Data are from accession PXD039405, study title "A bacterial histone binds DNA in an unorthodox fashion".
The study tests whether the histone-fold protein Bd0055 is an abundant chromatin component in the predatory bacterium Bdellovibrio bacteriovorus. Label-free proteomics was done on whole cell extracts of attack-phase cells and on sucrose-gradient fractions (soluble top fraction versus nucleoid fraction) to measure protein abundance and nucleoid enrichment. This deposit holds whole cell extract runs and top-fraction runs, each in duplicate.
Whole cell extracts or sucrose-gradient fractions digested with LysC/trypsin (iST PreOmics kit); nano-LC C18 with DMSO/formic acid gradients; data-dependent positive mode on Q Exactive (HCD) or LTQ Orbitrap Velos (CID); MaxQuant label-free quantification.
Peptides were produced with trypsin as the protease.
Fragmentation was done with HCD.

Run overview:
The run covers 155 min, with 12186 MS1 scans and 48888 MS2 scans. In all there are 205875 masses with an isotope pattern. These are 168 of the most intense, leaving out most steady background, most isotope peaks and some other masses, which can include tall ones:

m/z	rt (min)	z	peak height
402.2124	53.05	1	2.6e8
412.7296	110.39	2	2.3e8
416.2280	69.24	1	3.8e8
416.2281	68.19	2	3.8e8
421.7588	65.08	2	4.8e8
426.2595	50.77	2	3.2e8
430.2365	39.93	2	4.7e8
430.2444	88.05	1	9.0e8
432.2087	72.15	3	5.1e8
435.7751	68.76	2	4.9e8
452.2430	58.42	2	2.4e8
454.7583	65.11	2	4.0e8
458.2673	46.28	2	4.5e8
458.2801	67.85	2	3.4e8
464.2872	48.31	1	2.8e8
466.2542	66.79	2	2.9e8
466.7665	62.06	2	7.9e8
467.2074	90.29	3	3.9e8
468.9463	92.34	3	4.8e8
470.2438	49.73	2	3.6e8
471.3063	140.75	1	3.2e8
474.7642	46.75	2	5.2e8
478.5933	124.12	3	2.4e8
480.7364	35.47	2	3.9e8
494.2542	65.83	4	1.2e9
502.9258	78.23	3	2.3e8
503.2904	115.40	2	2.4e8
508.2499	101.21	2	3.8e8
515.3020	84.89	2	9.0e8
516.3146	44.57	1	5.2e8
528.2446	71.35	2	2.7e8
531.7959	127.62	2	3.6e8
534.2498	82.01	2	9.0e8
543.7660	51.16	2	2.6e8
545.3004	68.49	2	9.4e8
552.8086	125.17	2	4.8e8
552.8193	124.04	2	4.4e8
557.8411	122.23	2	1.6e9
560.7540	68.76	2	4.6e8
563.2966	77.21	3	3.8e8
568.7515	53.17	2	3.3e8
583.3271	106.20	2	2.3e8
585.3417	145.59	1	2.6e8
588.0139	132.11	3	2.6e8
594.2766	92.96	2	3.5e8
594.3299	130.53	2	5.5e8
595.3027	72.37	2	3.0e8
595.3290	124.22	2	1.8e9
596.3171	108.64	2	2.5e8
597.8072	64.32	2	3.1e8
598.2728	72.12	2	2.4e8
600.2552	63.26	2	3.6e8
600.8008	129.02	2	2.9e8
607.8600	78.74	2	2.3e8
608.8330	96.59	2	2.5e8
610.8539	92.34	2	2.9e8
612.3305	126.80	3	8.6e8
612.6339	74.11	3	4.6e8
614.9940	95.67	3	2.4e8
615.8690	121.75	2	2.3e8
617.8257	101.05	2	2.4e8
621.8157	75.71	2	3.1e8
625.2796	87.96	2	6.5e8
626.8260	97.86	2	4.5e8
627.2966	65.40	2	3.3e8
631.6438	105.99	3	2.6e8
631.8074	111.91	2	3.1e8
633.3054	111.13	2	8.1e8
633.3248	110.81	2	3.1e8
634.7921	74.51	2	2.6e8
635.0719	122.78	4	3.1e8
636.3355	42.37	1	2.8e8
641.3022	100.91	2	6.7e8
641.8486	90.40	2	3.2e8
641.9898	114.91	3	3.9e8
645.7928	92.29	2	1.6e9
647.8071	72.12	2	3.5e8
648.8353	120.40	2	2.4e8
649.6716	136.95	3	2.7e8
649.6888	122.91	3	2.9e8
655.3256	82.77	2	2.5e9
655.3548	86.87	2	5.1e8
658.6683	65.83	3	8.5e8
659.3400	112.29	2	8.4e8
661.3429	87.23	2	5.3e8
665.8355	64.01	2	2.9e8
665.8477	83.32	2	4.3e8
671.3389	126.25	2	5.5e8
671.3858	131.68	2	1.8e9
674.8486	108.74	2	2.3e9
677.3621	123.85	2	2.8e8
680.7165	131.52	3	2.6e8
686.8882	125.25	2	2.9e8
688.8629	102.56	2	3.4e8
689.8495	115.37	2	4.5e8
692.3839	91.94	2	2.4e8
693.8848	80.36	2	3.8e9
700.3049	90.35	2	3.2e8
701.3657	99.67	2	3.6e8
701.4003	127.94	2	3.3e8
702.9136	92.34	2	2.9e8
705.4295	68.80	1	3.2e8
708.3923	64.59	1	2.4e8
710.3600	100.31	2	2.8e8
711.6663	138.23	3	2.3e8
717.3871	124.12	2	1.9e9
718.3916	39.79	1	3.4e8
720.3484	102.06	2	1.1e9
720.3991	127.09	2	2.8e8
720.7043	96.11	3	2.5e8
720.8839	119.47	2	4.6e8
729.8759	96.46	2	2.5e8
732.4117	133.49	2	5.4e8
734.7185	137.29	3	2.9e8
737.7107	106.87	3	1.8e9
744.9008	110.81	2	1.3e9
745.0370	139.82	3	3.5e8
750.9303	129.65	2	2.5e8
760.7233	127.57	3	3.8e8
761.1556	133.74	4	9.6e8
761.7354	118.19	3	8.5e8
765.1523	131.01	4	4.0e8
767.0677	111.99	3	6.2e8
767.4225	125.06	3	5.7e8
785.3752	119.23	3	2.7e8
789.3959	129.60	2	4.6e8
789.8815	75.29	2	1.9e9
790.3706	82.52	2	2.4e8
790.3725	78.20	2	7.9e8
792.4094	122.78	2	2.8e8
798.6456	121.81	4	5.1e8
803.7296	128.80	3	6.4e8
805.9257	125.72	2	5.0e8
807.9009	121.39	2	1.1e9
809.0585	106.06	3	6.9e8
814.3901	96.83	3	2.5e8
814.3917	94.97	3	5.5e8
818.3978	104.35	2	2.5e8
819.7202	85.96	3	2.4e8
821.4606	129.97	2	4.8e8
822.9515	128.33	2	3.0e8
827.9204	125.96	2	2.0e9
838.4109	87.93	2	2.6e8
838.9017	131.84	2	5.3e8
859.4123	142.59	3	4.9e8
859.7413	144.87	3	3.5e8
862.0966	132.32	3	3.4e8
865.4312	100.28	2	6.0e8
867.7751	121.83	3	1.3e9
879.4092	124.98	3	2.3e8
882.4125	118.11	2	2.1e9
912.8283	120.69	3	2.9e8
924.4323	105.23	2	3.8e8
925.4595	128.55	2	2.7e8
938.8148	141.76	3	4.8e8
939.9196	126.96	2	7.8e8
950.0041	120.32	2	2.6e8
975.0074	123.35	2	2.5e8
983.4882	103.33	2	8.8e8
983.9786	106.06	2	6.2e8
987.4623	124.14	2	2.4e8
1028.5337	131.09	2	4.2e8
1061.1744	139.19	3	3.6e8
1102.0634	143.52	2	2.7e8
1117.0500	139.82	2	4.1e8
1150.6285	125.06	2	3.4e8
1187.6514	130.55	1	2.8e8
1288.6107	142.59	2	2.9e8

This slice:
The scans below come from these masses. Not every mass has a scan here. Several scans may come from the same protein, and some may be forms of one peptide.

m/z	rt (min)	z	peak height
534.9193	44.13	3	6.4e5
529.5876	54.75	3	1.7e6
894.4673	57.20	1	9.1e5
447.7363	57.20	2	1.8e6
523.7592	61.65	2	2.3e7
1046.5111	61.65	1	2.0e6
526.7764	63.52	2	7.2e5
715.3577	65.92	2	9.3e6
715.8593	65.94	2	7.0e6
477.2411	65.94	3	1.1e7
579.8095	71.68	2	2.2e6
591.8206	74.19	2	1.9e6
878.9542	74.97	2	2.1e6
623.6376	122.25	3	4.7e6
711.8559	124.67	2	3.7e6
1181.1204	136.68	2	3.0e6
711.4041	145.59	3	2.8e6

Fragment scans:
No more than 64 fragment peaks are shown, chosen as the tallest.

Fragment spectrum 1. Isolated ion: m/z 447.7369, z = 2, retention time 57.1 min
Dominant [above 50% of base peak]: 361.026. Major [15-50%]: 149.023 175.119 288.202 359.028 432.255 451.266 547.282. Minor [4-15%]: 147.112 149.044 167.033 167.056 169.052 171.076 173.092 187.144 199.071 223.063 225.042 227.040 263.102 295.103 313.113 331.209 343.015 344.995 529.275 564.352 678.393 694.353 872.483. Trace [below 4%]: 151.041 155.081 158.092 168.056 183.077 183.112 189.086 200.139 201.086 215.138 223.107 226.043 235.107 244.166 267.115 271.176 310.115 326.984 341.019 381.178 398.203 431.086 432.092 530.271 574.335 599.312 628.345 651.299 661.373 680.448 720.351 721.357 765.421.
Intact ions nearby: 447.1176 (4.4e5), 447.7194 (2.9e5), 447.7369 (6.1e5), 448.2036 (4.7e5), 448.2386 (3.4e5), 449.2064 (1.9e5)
Peak identities: 175.119 -> y1, 288.202 -> y2, 451.266 -> y3, 564.352 -> y4, 678.393 -> y5, 765.421 -> y6, 720.351 -> b6, 158.092 -> y1-NH3, 271.176 -> y2-NH3, 661.373 -> y5-NH3, 199.071 -> b2-H2O, 313.113 -> b3-H2O, 189.086 -> a2
Proposed peptides:
- ESNIYIR | 99%

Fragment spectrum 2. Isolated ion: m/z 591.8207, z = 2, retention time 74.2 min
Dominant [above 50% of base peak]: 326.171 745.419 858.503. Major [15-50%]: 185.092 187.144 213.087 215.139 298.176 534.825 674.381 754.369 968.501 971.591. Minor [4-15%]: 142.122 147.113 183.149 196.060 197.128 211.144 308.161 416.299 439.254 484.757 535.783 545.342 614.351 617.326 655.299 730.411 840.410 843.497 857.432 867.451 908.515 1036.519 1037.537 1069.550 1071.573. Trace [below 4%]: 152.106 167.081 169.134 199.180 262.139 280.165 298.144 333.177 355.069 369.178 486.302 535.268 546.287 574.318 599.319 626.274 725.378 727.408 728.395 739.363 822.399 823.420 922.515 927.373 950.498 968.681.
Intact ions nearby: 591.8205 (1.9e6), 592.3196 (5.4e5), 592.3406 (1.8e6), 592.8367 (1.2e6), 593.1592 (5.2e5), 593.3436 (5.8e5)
Peak identities: -
Proposed peptides: none found
Seems to contain ions of: DPLLAEEIRK [z=2] - 147.113 -> y1, 213.087 -> b2, 326.171 -> b3, 416.299 -> y3, 439.254 -> b4, 545.342 -> y4, 674.381 -> y5, 745.419 -> y6, 858.503 -> y7, 971.591 -> y8

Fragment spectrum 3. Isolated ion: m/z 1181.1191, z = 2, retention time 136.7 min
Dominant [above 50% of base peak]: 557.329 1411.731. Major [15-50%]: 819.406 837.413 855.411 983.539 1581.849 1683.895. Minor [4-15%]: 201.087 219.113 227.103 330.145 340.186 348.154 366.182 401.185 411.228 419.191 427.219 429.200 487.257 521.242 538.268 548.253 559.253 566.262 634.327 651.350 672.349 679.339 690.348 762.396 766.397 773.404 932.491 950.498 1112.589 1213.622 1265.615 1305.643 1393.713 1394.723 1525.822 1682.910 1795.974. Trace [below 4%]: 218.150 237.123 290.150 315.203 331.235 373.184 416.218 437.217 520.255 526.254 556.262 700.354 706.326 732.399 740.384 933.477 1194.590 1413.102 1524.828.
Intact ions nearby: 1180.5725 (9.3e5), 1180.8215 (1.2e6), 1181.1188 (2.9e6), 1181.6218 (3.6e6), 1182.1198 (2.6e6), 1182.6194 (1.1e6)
Peak identities: 218.150 -> y2, 331.235 -> y3, 557.329 -> y5, 672.349 -> y6, 773.404 -> y7, 983.539 -> y9, 1112.589 -> y10, 1213.622 -> y11, 1411.731 -> y13, 1524.828 -> y14, 1581.849 -> y15, 1682.910 -> y16, 1795.974 -> y17, 201.087 -> b2, 348.154 -> b3, 419.191 -> b4, 566.262 -> b5, 679.339 -> b6, 837.413 -> b8, 950.498 -> b9, 1393.713 -> y13-H2O, 1394.723 -> y13-NH3, 330.145 -> b3-H2O, 401.185 -> b4-H2O, 548.253 -> b5-H2O, 819.406 -> b8-H2O, 932.491 -> b9-H2O, 538.268 -> a5, 651.350 -> a6, 219.113 -> internal AF, 227.103 -> internal EP, 290.150 -> internal AFA, 340.186 -> internal EPL, 366.182 -> internal FAF, 427.219 -> internal PLTD, 429.200 -> internal PTTE, 437.217 -> internal AFAF, 526.254 -> internal PTTEP, 1525.822 -> y14+i
Proposed peptides:
- EAFAFLTGLPTTEPLTDPELAK | 99%

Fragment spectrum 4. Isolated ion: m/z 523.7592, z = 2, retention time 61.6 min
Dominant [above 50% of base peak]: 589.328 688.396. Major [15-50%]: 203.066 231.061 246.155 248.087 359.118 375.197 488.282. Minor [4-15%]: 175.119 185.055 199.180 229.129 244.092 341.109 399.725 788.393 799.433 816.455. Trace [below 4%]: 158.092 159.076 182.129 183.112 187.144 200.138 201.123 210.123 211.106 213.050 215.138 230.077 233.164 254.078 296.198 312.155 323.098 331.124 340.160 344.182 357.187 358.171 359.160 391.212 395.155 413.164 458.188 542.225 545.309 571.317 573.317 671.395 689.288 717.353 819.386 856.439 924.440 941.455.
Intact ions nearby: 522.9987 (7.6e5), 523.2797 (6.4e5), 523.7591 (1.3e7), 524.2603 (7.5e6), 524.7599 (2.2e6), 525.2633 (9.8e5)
Peak identities: 175.119 -> y1, 246.155 -> y2, 375.197 -> y3, 488.282 -> y4, 589.328 -> y5, 688.396 -> y6, 816.455 -> y7, 231.061 -> b2, 359.118 -> b3, 458.188 -> b4, 158.092 -> y1-NH3, 229.129 -> y2-NH3, 357.187 -> y3-H2O, 358.171 -> y3-NH3, 571.317 -> y5-H2O, 799.433 -> y7-NH3, 399.725 -> y7-H2O²⁺, 213.050 -> b2-H2O, 341.109 -> b3-H2O, 203.066 -> a2, 331.124 -> a3, 183.112 -> internal VT-H2O, 187.144 -> internal TL-CO, 201.123 -> internal VT, 215.138 -> internal TL, 244.092 -> internal DQ, 344.182 -> internal TLE
Proposed peptides:
- DDQVTLEAR | 99%

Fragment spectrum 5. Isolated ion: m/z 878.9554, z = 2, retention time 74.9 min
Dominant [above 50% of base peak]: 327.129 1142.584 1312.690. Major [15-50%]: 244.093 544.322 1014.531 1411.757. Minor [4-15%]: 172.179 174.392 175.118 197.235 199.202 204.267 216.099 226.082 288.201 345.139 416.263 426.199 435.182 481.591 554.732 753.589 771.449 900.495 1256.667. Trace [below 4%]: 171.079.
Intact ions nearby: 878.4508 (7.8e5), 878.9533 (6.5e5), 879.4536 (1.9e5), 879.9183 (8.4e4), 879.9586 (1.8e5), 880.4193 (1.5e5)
Peak identities: 175.118 -> y1, 288.201 -> y2, 416.263 -> y3, 544.322 -> y4, 771.449 -> y6, 900.495 -> y7, 1014.531 -> y8, 1142.584 -> y9, 1312.690 -> y11, 1411.757 -> y12, 244.093 -> b2, 345.139 -> b3, 226.082 -> b2-H2O, 327.129 -> b3-H2O, 426.199 -> b4-H2O, 216.099 -> a2
Proposed peptides:
- NETVGIQNEQVQQIR via the M+1 peak | 99%

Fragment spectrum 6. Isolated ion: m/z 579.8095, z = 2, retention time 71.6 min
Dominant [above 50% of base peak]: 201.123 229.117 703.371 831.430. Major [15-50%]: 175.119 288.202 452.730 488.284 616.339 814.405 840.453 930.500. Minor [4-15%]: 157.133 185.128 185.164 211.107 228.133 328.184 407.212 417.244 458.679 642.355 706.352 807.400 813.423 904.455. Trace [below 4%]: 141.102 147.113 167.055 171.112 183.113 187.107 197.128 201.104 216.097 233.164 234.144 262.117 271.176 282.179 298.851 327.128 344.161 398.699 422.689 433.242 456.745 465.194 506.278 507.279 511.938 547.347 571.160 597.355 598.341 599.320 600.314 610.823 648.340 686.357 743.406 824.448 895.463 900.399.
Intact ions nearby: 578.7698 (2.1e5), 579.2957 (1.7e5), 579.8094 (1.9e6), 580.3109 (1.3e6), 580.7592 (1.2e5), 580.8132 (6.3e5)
Peak identities: 175.119 -> y1, 288.202 -> y2, 417.244 -> y3, 488.284 -> y4, 616.339 -> y5, 703.371 -> y6, 831.430 -> y7, 930.500 -> y8, 229.117 -> b2, 328.184 -> b3, 271.176 -> y2-NH3, 599.320 -> y5-NH3, 813.423 -> y7-H2O, 814.405 -> y7-NH3, 407.212 -> y7-H2O²⁺, 456.745 -> y8-H2O²⁺, 211.107 -> b2-H2O, 201.123 -> a2, 216.097 -> internal QS, 228.133 -> internal VQ
Proposed peptides:
- DLVQSQAEIR | 99%
Likely co-fragmented peptide: ALAPTAEALM[Oxidation]R [z=2] - 185.128 -> b2, 506.278 -> y4, 706.352 -> y6, 807.400 -> y7, 904.455 -> y8

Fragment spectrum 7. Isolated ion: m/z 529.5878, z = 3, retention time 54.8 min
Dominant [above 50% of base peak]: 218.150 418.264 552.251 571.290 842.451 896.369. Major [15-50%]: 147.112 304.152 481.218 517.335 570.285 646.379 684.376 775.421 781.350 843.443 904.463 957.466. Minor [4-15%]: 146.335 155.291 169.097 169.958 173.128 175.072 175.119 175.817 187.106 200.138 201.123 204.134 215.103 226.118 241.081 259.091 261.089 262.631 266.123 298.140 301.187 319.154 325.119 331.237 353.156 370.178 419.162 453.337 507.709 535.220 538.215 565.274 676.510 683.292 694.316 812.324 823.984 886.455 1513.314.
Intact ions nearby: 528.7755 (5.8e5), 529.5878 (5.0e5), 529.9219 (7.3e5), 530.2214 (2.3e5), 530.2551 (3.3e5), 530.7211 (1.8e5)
Peak identities: 147.112 -> y1, 218.150 -> y2, 331.237 -> y3, 418.264 -> y4, 517.335 -> y5, 646.379 -> y6, 775.421 -> y7, 904.463 -> y8, 353.156 -> b3, 481.218 -> b4, 552.251 -> b5, 683.292 -> b6, 812.324 -> b7, 200.138 -> y2-H2O, 201.123 -> y2-NH3, 886.455 -> y8-H2O, 535.220 -> b5-NH3, 169.097 -> internal VS-H2O, 187.106 -> internal VS, 241.081 -> internal EE-H2O, 259.091 -> internal EE, 261.089 -> internal ME, 266.123 -> internal QH
Proposed peptides:
- SQHQAMEEEVSIAK | 99%

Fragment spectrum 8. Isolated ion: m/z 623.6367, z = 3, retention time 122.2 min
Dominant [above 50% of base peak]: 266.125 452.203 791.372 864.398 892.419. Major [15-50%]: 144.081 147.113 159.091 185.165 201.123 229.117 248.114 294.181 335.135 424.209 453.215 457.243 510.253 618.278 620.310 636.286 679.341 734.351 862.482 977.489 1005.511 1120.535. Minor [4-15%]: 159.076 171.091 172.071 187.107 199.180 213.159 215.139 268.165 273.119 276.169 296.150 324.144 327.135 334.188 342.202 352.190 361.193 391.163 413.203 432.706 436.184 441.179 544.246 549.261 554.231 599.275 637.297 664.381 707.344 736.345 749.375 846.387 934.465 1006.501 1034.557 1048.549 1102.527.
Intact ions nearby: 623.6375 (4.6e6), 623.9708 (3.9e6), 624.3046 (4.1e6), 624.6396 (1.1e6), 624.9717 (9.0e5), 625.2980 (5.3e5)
Peak identities: 147.113 -> y1, 294.181 -> y2, 457.243 -> y3, 620.310 -> y4, 734.351 -> y5, 791.372 -> y6, 892.419 -> y7, 1005.511 -> y8, 1120.535 -> y9, 266.125 -> b3, 452.203 -> b4, 549.261 -> b5, 636.286 -> b6, 749.375 -> b7, 864.398 -> b8, 432.706 -> b8²⁺, 977.489 -> b9, 276.169 -> y2-H2O, 1102.527 -> y9-H2O, 248.114 -> b3-H2O, 618.278 -> b6-H2O, 846.387 -> b8-H2O, 424.209 -> a4, 159.076 -> internal TG, 172.071 -> internal GN, 201.123 -> internal SL, 215.139 -> internal LT, 229.117 -> internal LD, 273.119 -> internal TGN, 296.150 -> internal HW-CO, 324.144 -> internal HW, 327.135 -> internal YY, 335.135 -> internal GNY, 342.202 -> internal LDL, 413.203 -> internal PSLD, 436.184 -> internal TGNY, 441.179 -> internal NYY, 159.091 -> imm. W
Proposed peptides:
- GAHWPSLDLTGNYYFK | 99%

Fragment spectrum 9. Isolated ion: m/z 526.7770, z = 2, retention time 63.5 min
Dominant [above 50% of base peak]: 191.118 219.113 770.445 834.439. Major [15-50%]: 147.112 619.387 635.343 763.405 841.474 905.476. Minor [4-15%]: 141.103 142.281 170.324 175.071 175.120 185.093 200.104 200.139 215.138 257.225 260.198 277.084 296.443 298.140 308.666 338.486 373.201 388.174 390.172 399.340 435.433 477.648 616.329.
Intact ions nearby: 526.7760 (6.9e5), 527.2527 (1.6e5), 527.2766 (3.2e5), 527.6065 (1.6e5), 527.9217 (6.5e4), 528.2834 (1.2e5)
Peak identities: 147.112 -> y1, 635.343 -> y5, 763.405 -> y6, 834.439 -> y7, 905.476 -> y8, 219.113 -> b2, 373.201 -> y6-H2O²⁺, 770.445 -> y7-CH4SO, 841.474 -> y8-CH4SO, 191.118 -> a2, 200.104 -> internal AQ, 277.084 -> internal M[Oxidation]E, 390.172 -> internal M[Oxidation]EL
Proposed peptides:
- FAAQM[Oxidation]ELVK | 99%

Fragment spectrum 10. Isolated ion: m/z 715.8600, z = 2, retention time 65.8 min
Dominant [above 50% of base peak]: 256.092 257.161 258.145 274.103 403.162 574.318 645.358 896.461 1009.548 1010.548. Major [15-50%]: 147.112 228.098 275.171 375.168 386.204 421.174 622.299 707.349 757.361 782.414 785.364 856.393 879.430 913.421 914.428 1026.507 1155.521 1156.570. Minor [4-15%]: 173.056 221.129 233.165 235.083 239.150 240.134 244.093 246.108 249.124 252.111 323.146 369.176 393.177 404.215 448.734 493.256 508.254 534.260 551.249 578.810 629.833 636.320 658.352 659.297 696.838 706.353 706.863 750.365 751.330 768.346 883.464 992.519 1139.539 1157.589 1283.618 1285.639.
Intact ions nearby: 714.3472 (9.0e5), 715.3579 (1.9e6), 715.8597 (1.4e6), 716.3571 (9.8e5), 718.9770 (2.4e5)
Peak identities: 147.112 -> y1, 275.171 -> y2, 404.215 -> y3, 574.318 -> y5, 645.358 -> y6, 782.414 -> y7, 896.461 -> y8, 448.734 -> y8²⁺, 1009.548 -> y9, 578.810 -> y10²⁺, 173.056 -> b2, 274.103 -> b3, 421.174 -> b4, 534.260 -> b5, 785.364 -> b7, 393.177 -> b7²⁺, 856.393 -> b8, 913.421 -> b9, 1026.507 -> b10, 1155.521 -> b11, 1283.618 -> b12, 257.161 -> y2-H2O, 258.145 -> y2-NH3, 386.204 -> y3-H2O, 879.430 -> y8-NH3, 992.519 -> y9-NH3, 256.092 -> b3-H2O, 403.162 -> b4-H2O, 768.346 -> b7-NH3, 246.108 -> a3, 757.361 -> a7, 706.353 -> prec-H2O²⁺, 221.129 -> internal TF-CO, 249.124 -> internal TF, 252.111 -> internal NH, 323.146 -> internal NHA, 914.428 -> b9+i, 1010.548 -> y9+i
Proposed peptides:
- DGTFINHAGLEQK via the M+1 peak | 99%

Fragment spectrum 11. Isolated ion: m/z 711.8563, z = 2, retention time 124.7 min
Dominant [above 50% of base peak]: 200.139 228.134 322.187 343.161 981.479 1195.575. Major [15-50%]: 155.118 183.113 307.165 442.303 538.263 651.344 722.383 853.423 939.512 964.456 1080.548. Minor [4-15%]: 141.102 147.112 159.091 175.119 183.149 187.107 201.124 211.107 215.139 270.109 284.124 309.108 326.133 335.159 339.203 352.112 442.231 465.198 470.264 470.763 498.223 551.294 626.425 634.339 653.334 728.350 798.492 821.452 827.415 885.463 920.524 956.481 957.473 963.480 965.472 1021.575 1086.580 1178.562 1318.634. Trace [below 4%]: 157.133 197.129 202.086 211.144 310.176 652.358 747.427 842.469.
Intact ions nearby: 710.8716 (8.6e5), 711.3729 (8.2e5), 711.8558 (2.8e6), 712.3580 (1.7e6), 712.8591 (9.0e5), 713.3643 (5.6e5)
Peak identities: 175.119 -> y1, 322.187 -> y2, 538.263 -> y4, 651.344 -> y5, 722.383 -> y6, 853.423 -> y7, 981.479 -> y8, 1080.548 -> y9, 1195.575 -> y10, 228.134 -> b2, 343.161 -> b3, 442.231 -> b4, 963.480 -> y8-H2O, 964.456 -> y8-NH3, 211.107 -> b2-NH3, 326.133 -> b3-NH3, 200.139 -> a2, 197.129 -> internal LT-H2O, 215.139 -> internal LT
Proposed peptides:
- NIDVQMALTDFR | 99%

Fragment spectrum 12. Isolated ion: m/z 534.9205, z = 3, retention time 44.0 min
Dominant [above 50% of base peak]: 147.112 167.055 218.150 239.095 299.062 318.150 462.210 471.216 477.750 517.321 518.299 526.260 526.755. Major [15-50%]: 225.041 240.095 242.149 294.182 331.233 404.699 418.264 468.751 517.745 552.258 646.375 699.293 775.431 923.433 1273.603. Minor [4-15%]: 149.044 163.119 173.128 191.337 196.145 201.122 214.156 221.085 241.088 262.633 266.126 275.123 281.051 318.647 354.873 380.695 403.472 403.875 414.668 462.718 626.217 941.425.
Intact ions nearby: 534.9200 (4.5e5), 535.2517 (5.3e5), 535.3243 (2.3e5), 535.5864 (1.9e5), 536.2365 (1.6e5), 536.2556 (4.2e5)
Relative to scan 7, the neutral mass is about 16.00 Da heavier. Recurring here: scan 7's b5, y1, y2, y3, y4 and y6. Shifted by that mass: that scan's b6 to 699.293.
Peak identities: 147.112 -> y1, 218.150 -> y2, 331.233 -> y3, 418.264 -> y4, 646.375 -> y6, 552.258 -> b5, 699.293 -> b6, 414.668 -> b7²⁺, 201.122 -> y2-NH3, 517.745 -> y9-NH3²⁺
Proposed peptides:
- SQHQAM[Oxidation]EEEVSIAK | 99%

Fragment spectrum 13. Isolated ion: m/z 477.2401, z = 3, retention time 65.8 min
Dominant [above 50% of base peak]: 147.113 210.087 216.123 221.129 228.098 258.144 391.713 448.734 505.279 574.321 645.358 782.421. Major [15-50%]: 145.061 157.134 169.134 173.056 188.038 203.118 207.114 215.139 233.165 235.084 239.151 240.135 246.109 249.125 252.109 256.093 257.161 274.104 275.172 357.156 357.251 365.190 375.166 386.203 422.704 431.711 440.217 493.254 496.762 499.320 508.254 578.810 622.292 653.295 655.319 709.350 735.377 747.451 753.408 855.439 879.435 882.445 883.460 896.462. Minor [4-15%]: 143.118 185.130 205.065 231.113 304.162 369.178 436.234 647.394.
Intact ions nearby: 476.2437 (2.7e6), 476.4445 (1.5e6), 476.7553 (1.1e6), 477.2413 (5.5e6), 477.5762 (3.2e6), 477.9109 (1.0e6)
Peak identities: 147.113 -> y1, 275.172 -> y2, 574.321 -> y5, 645.358 -> y6, 782.421 -> y7, 391.713 -> y7²⁺, 896.462 -> y8, 448.734 -> y8²⁺, 505.279 -> y9²⁺, 578.810 -> y10²⁺, 173.056 -> b2, 274.104 -> b3, 257.161 -> y2-H2O, 258.144 -> y2-NH3, 386.203 -> y3-H2O, 879.435 -> y8-NH3, 440.217 -> y8-NH3²⁺, 496.762 -> y9-NH3²⁺, 256.093 -> b3-H2O, 145.061 -> a2, 246.109 -> a3, 221.129 -> internal TF-CO, 231.113 -> internal TF-H2O, 249.125 -> internal TF, 252.109 -> internal NH, 436.234 -> internal INHA
Proposed peptides:
- DGTFINHAGLEQK | 99%

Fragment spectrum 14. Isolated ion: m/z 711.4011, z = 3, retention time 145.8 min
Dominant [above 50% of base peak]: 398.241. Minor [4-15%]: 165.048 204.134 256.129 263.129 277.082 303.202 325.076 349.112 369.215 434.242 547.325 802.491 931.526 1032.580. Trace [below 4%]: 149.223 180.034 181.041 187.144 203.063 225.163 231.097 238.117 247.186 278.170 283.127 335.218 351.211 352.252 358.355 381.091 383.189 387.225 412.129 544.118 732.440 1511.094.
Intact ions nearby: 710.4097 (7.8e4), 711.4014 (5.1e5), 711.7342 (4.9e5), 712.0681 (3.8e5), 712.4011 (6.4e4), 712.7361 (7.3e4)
Peak identities: 204.134 -> y2, 303.202 -> y3, 434.242 -> y4, 547.325 -> y5, 802.491 -> y8, 931.526 -> y9, 1032.580 -> y10, 387.225 -> b4, 256.129 -> b3-H2O, 369.215 -> b4-H2O
Proposed peptides:
- ATTIVSEALTLTEAALLMVGK | 90%

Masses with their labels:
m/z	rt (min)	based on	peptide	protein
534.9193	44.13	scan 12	SQHQAM[Oxidation]EEEVSIAK	tolC
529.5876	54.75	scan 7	SQHQAMEEEVSIAK	tolC
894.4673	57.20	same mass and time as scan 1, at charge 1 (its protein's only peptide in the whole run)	ESNIYIR	Putative serine proteinase (Q6MIS0) (rests on one peptide)
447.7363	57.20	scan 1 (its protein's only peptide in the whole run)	ESNIYIR	Putative serine proteinase (Q6MIS0) (rests on one peptide)
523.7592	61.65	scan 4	DDQVTLEAR	nuoG
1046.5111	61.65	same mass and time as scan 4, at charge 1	DDQVTLEAR	nuoG
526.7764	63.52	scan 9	FAAQM[Oxidation]ELVK	tolC
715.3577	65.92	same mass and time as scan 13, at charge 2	DGTFINHAGLEQK	nuoG
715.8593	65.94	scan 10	DGTFINHAGLEQK via the M+1 peak	nuoG
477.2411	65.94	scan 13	DGTFINHAGLEQK	nuoG
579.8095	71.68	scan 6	DLVQSQAEIR	tolC
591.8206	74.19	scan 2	unassigned	-
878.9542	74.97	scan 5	NETVGIQNEQVQQIR via the M+1 peak	tolC
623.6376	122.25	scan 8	GAHWPSLDLTGNYYFK	tolC
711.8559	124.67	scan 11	NIDVQMALTDFR	tolC
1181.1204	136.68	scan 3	EAFAFLTGLPTTEPLTDPELAK	tolC
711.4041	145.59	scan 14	ATTIVSEALTLTEAALLMVGK	nuoG

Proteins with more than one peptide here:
- Scans 3, 5, 6, 7, 8, 9, 11 and 12: 7 peptides of Outer membrane export factor (tolC, Q6MPG7). These scans cover residues 45-59, 124-133, 215-236, 261-290, 388-399 and 410-418 of its 434 residues.
- Scans 4, 10, 13 and 14: 3 peptides of NADH dehydrogenase I chain G (nuoG, Q6MIR8). These scans cover residues 430-442, 446-466 and 484-492 of its 504 residues.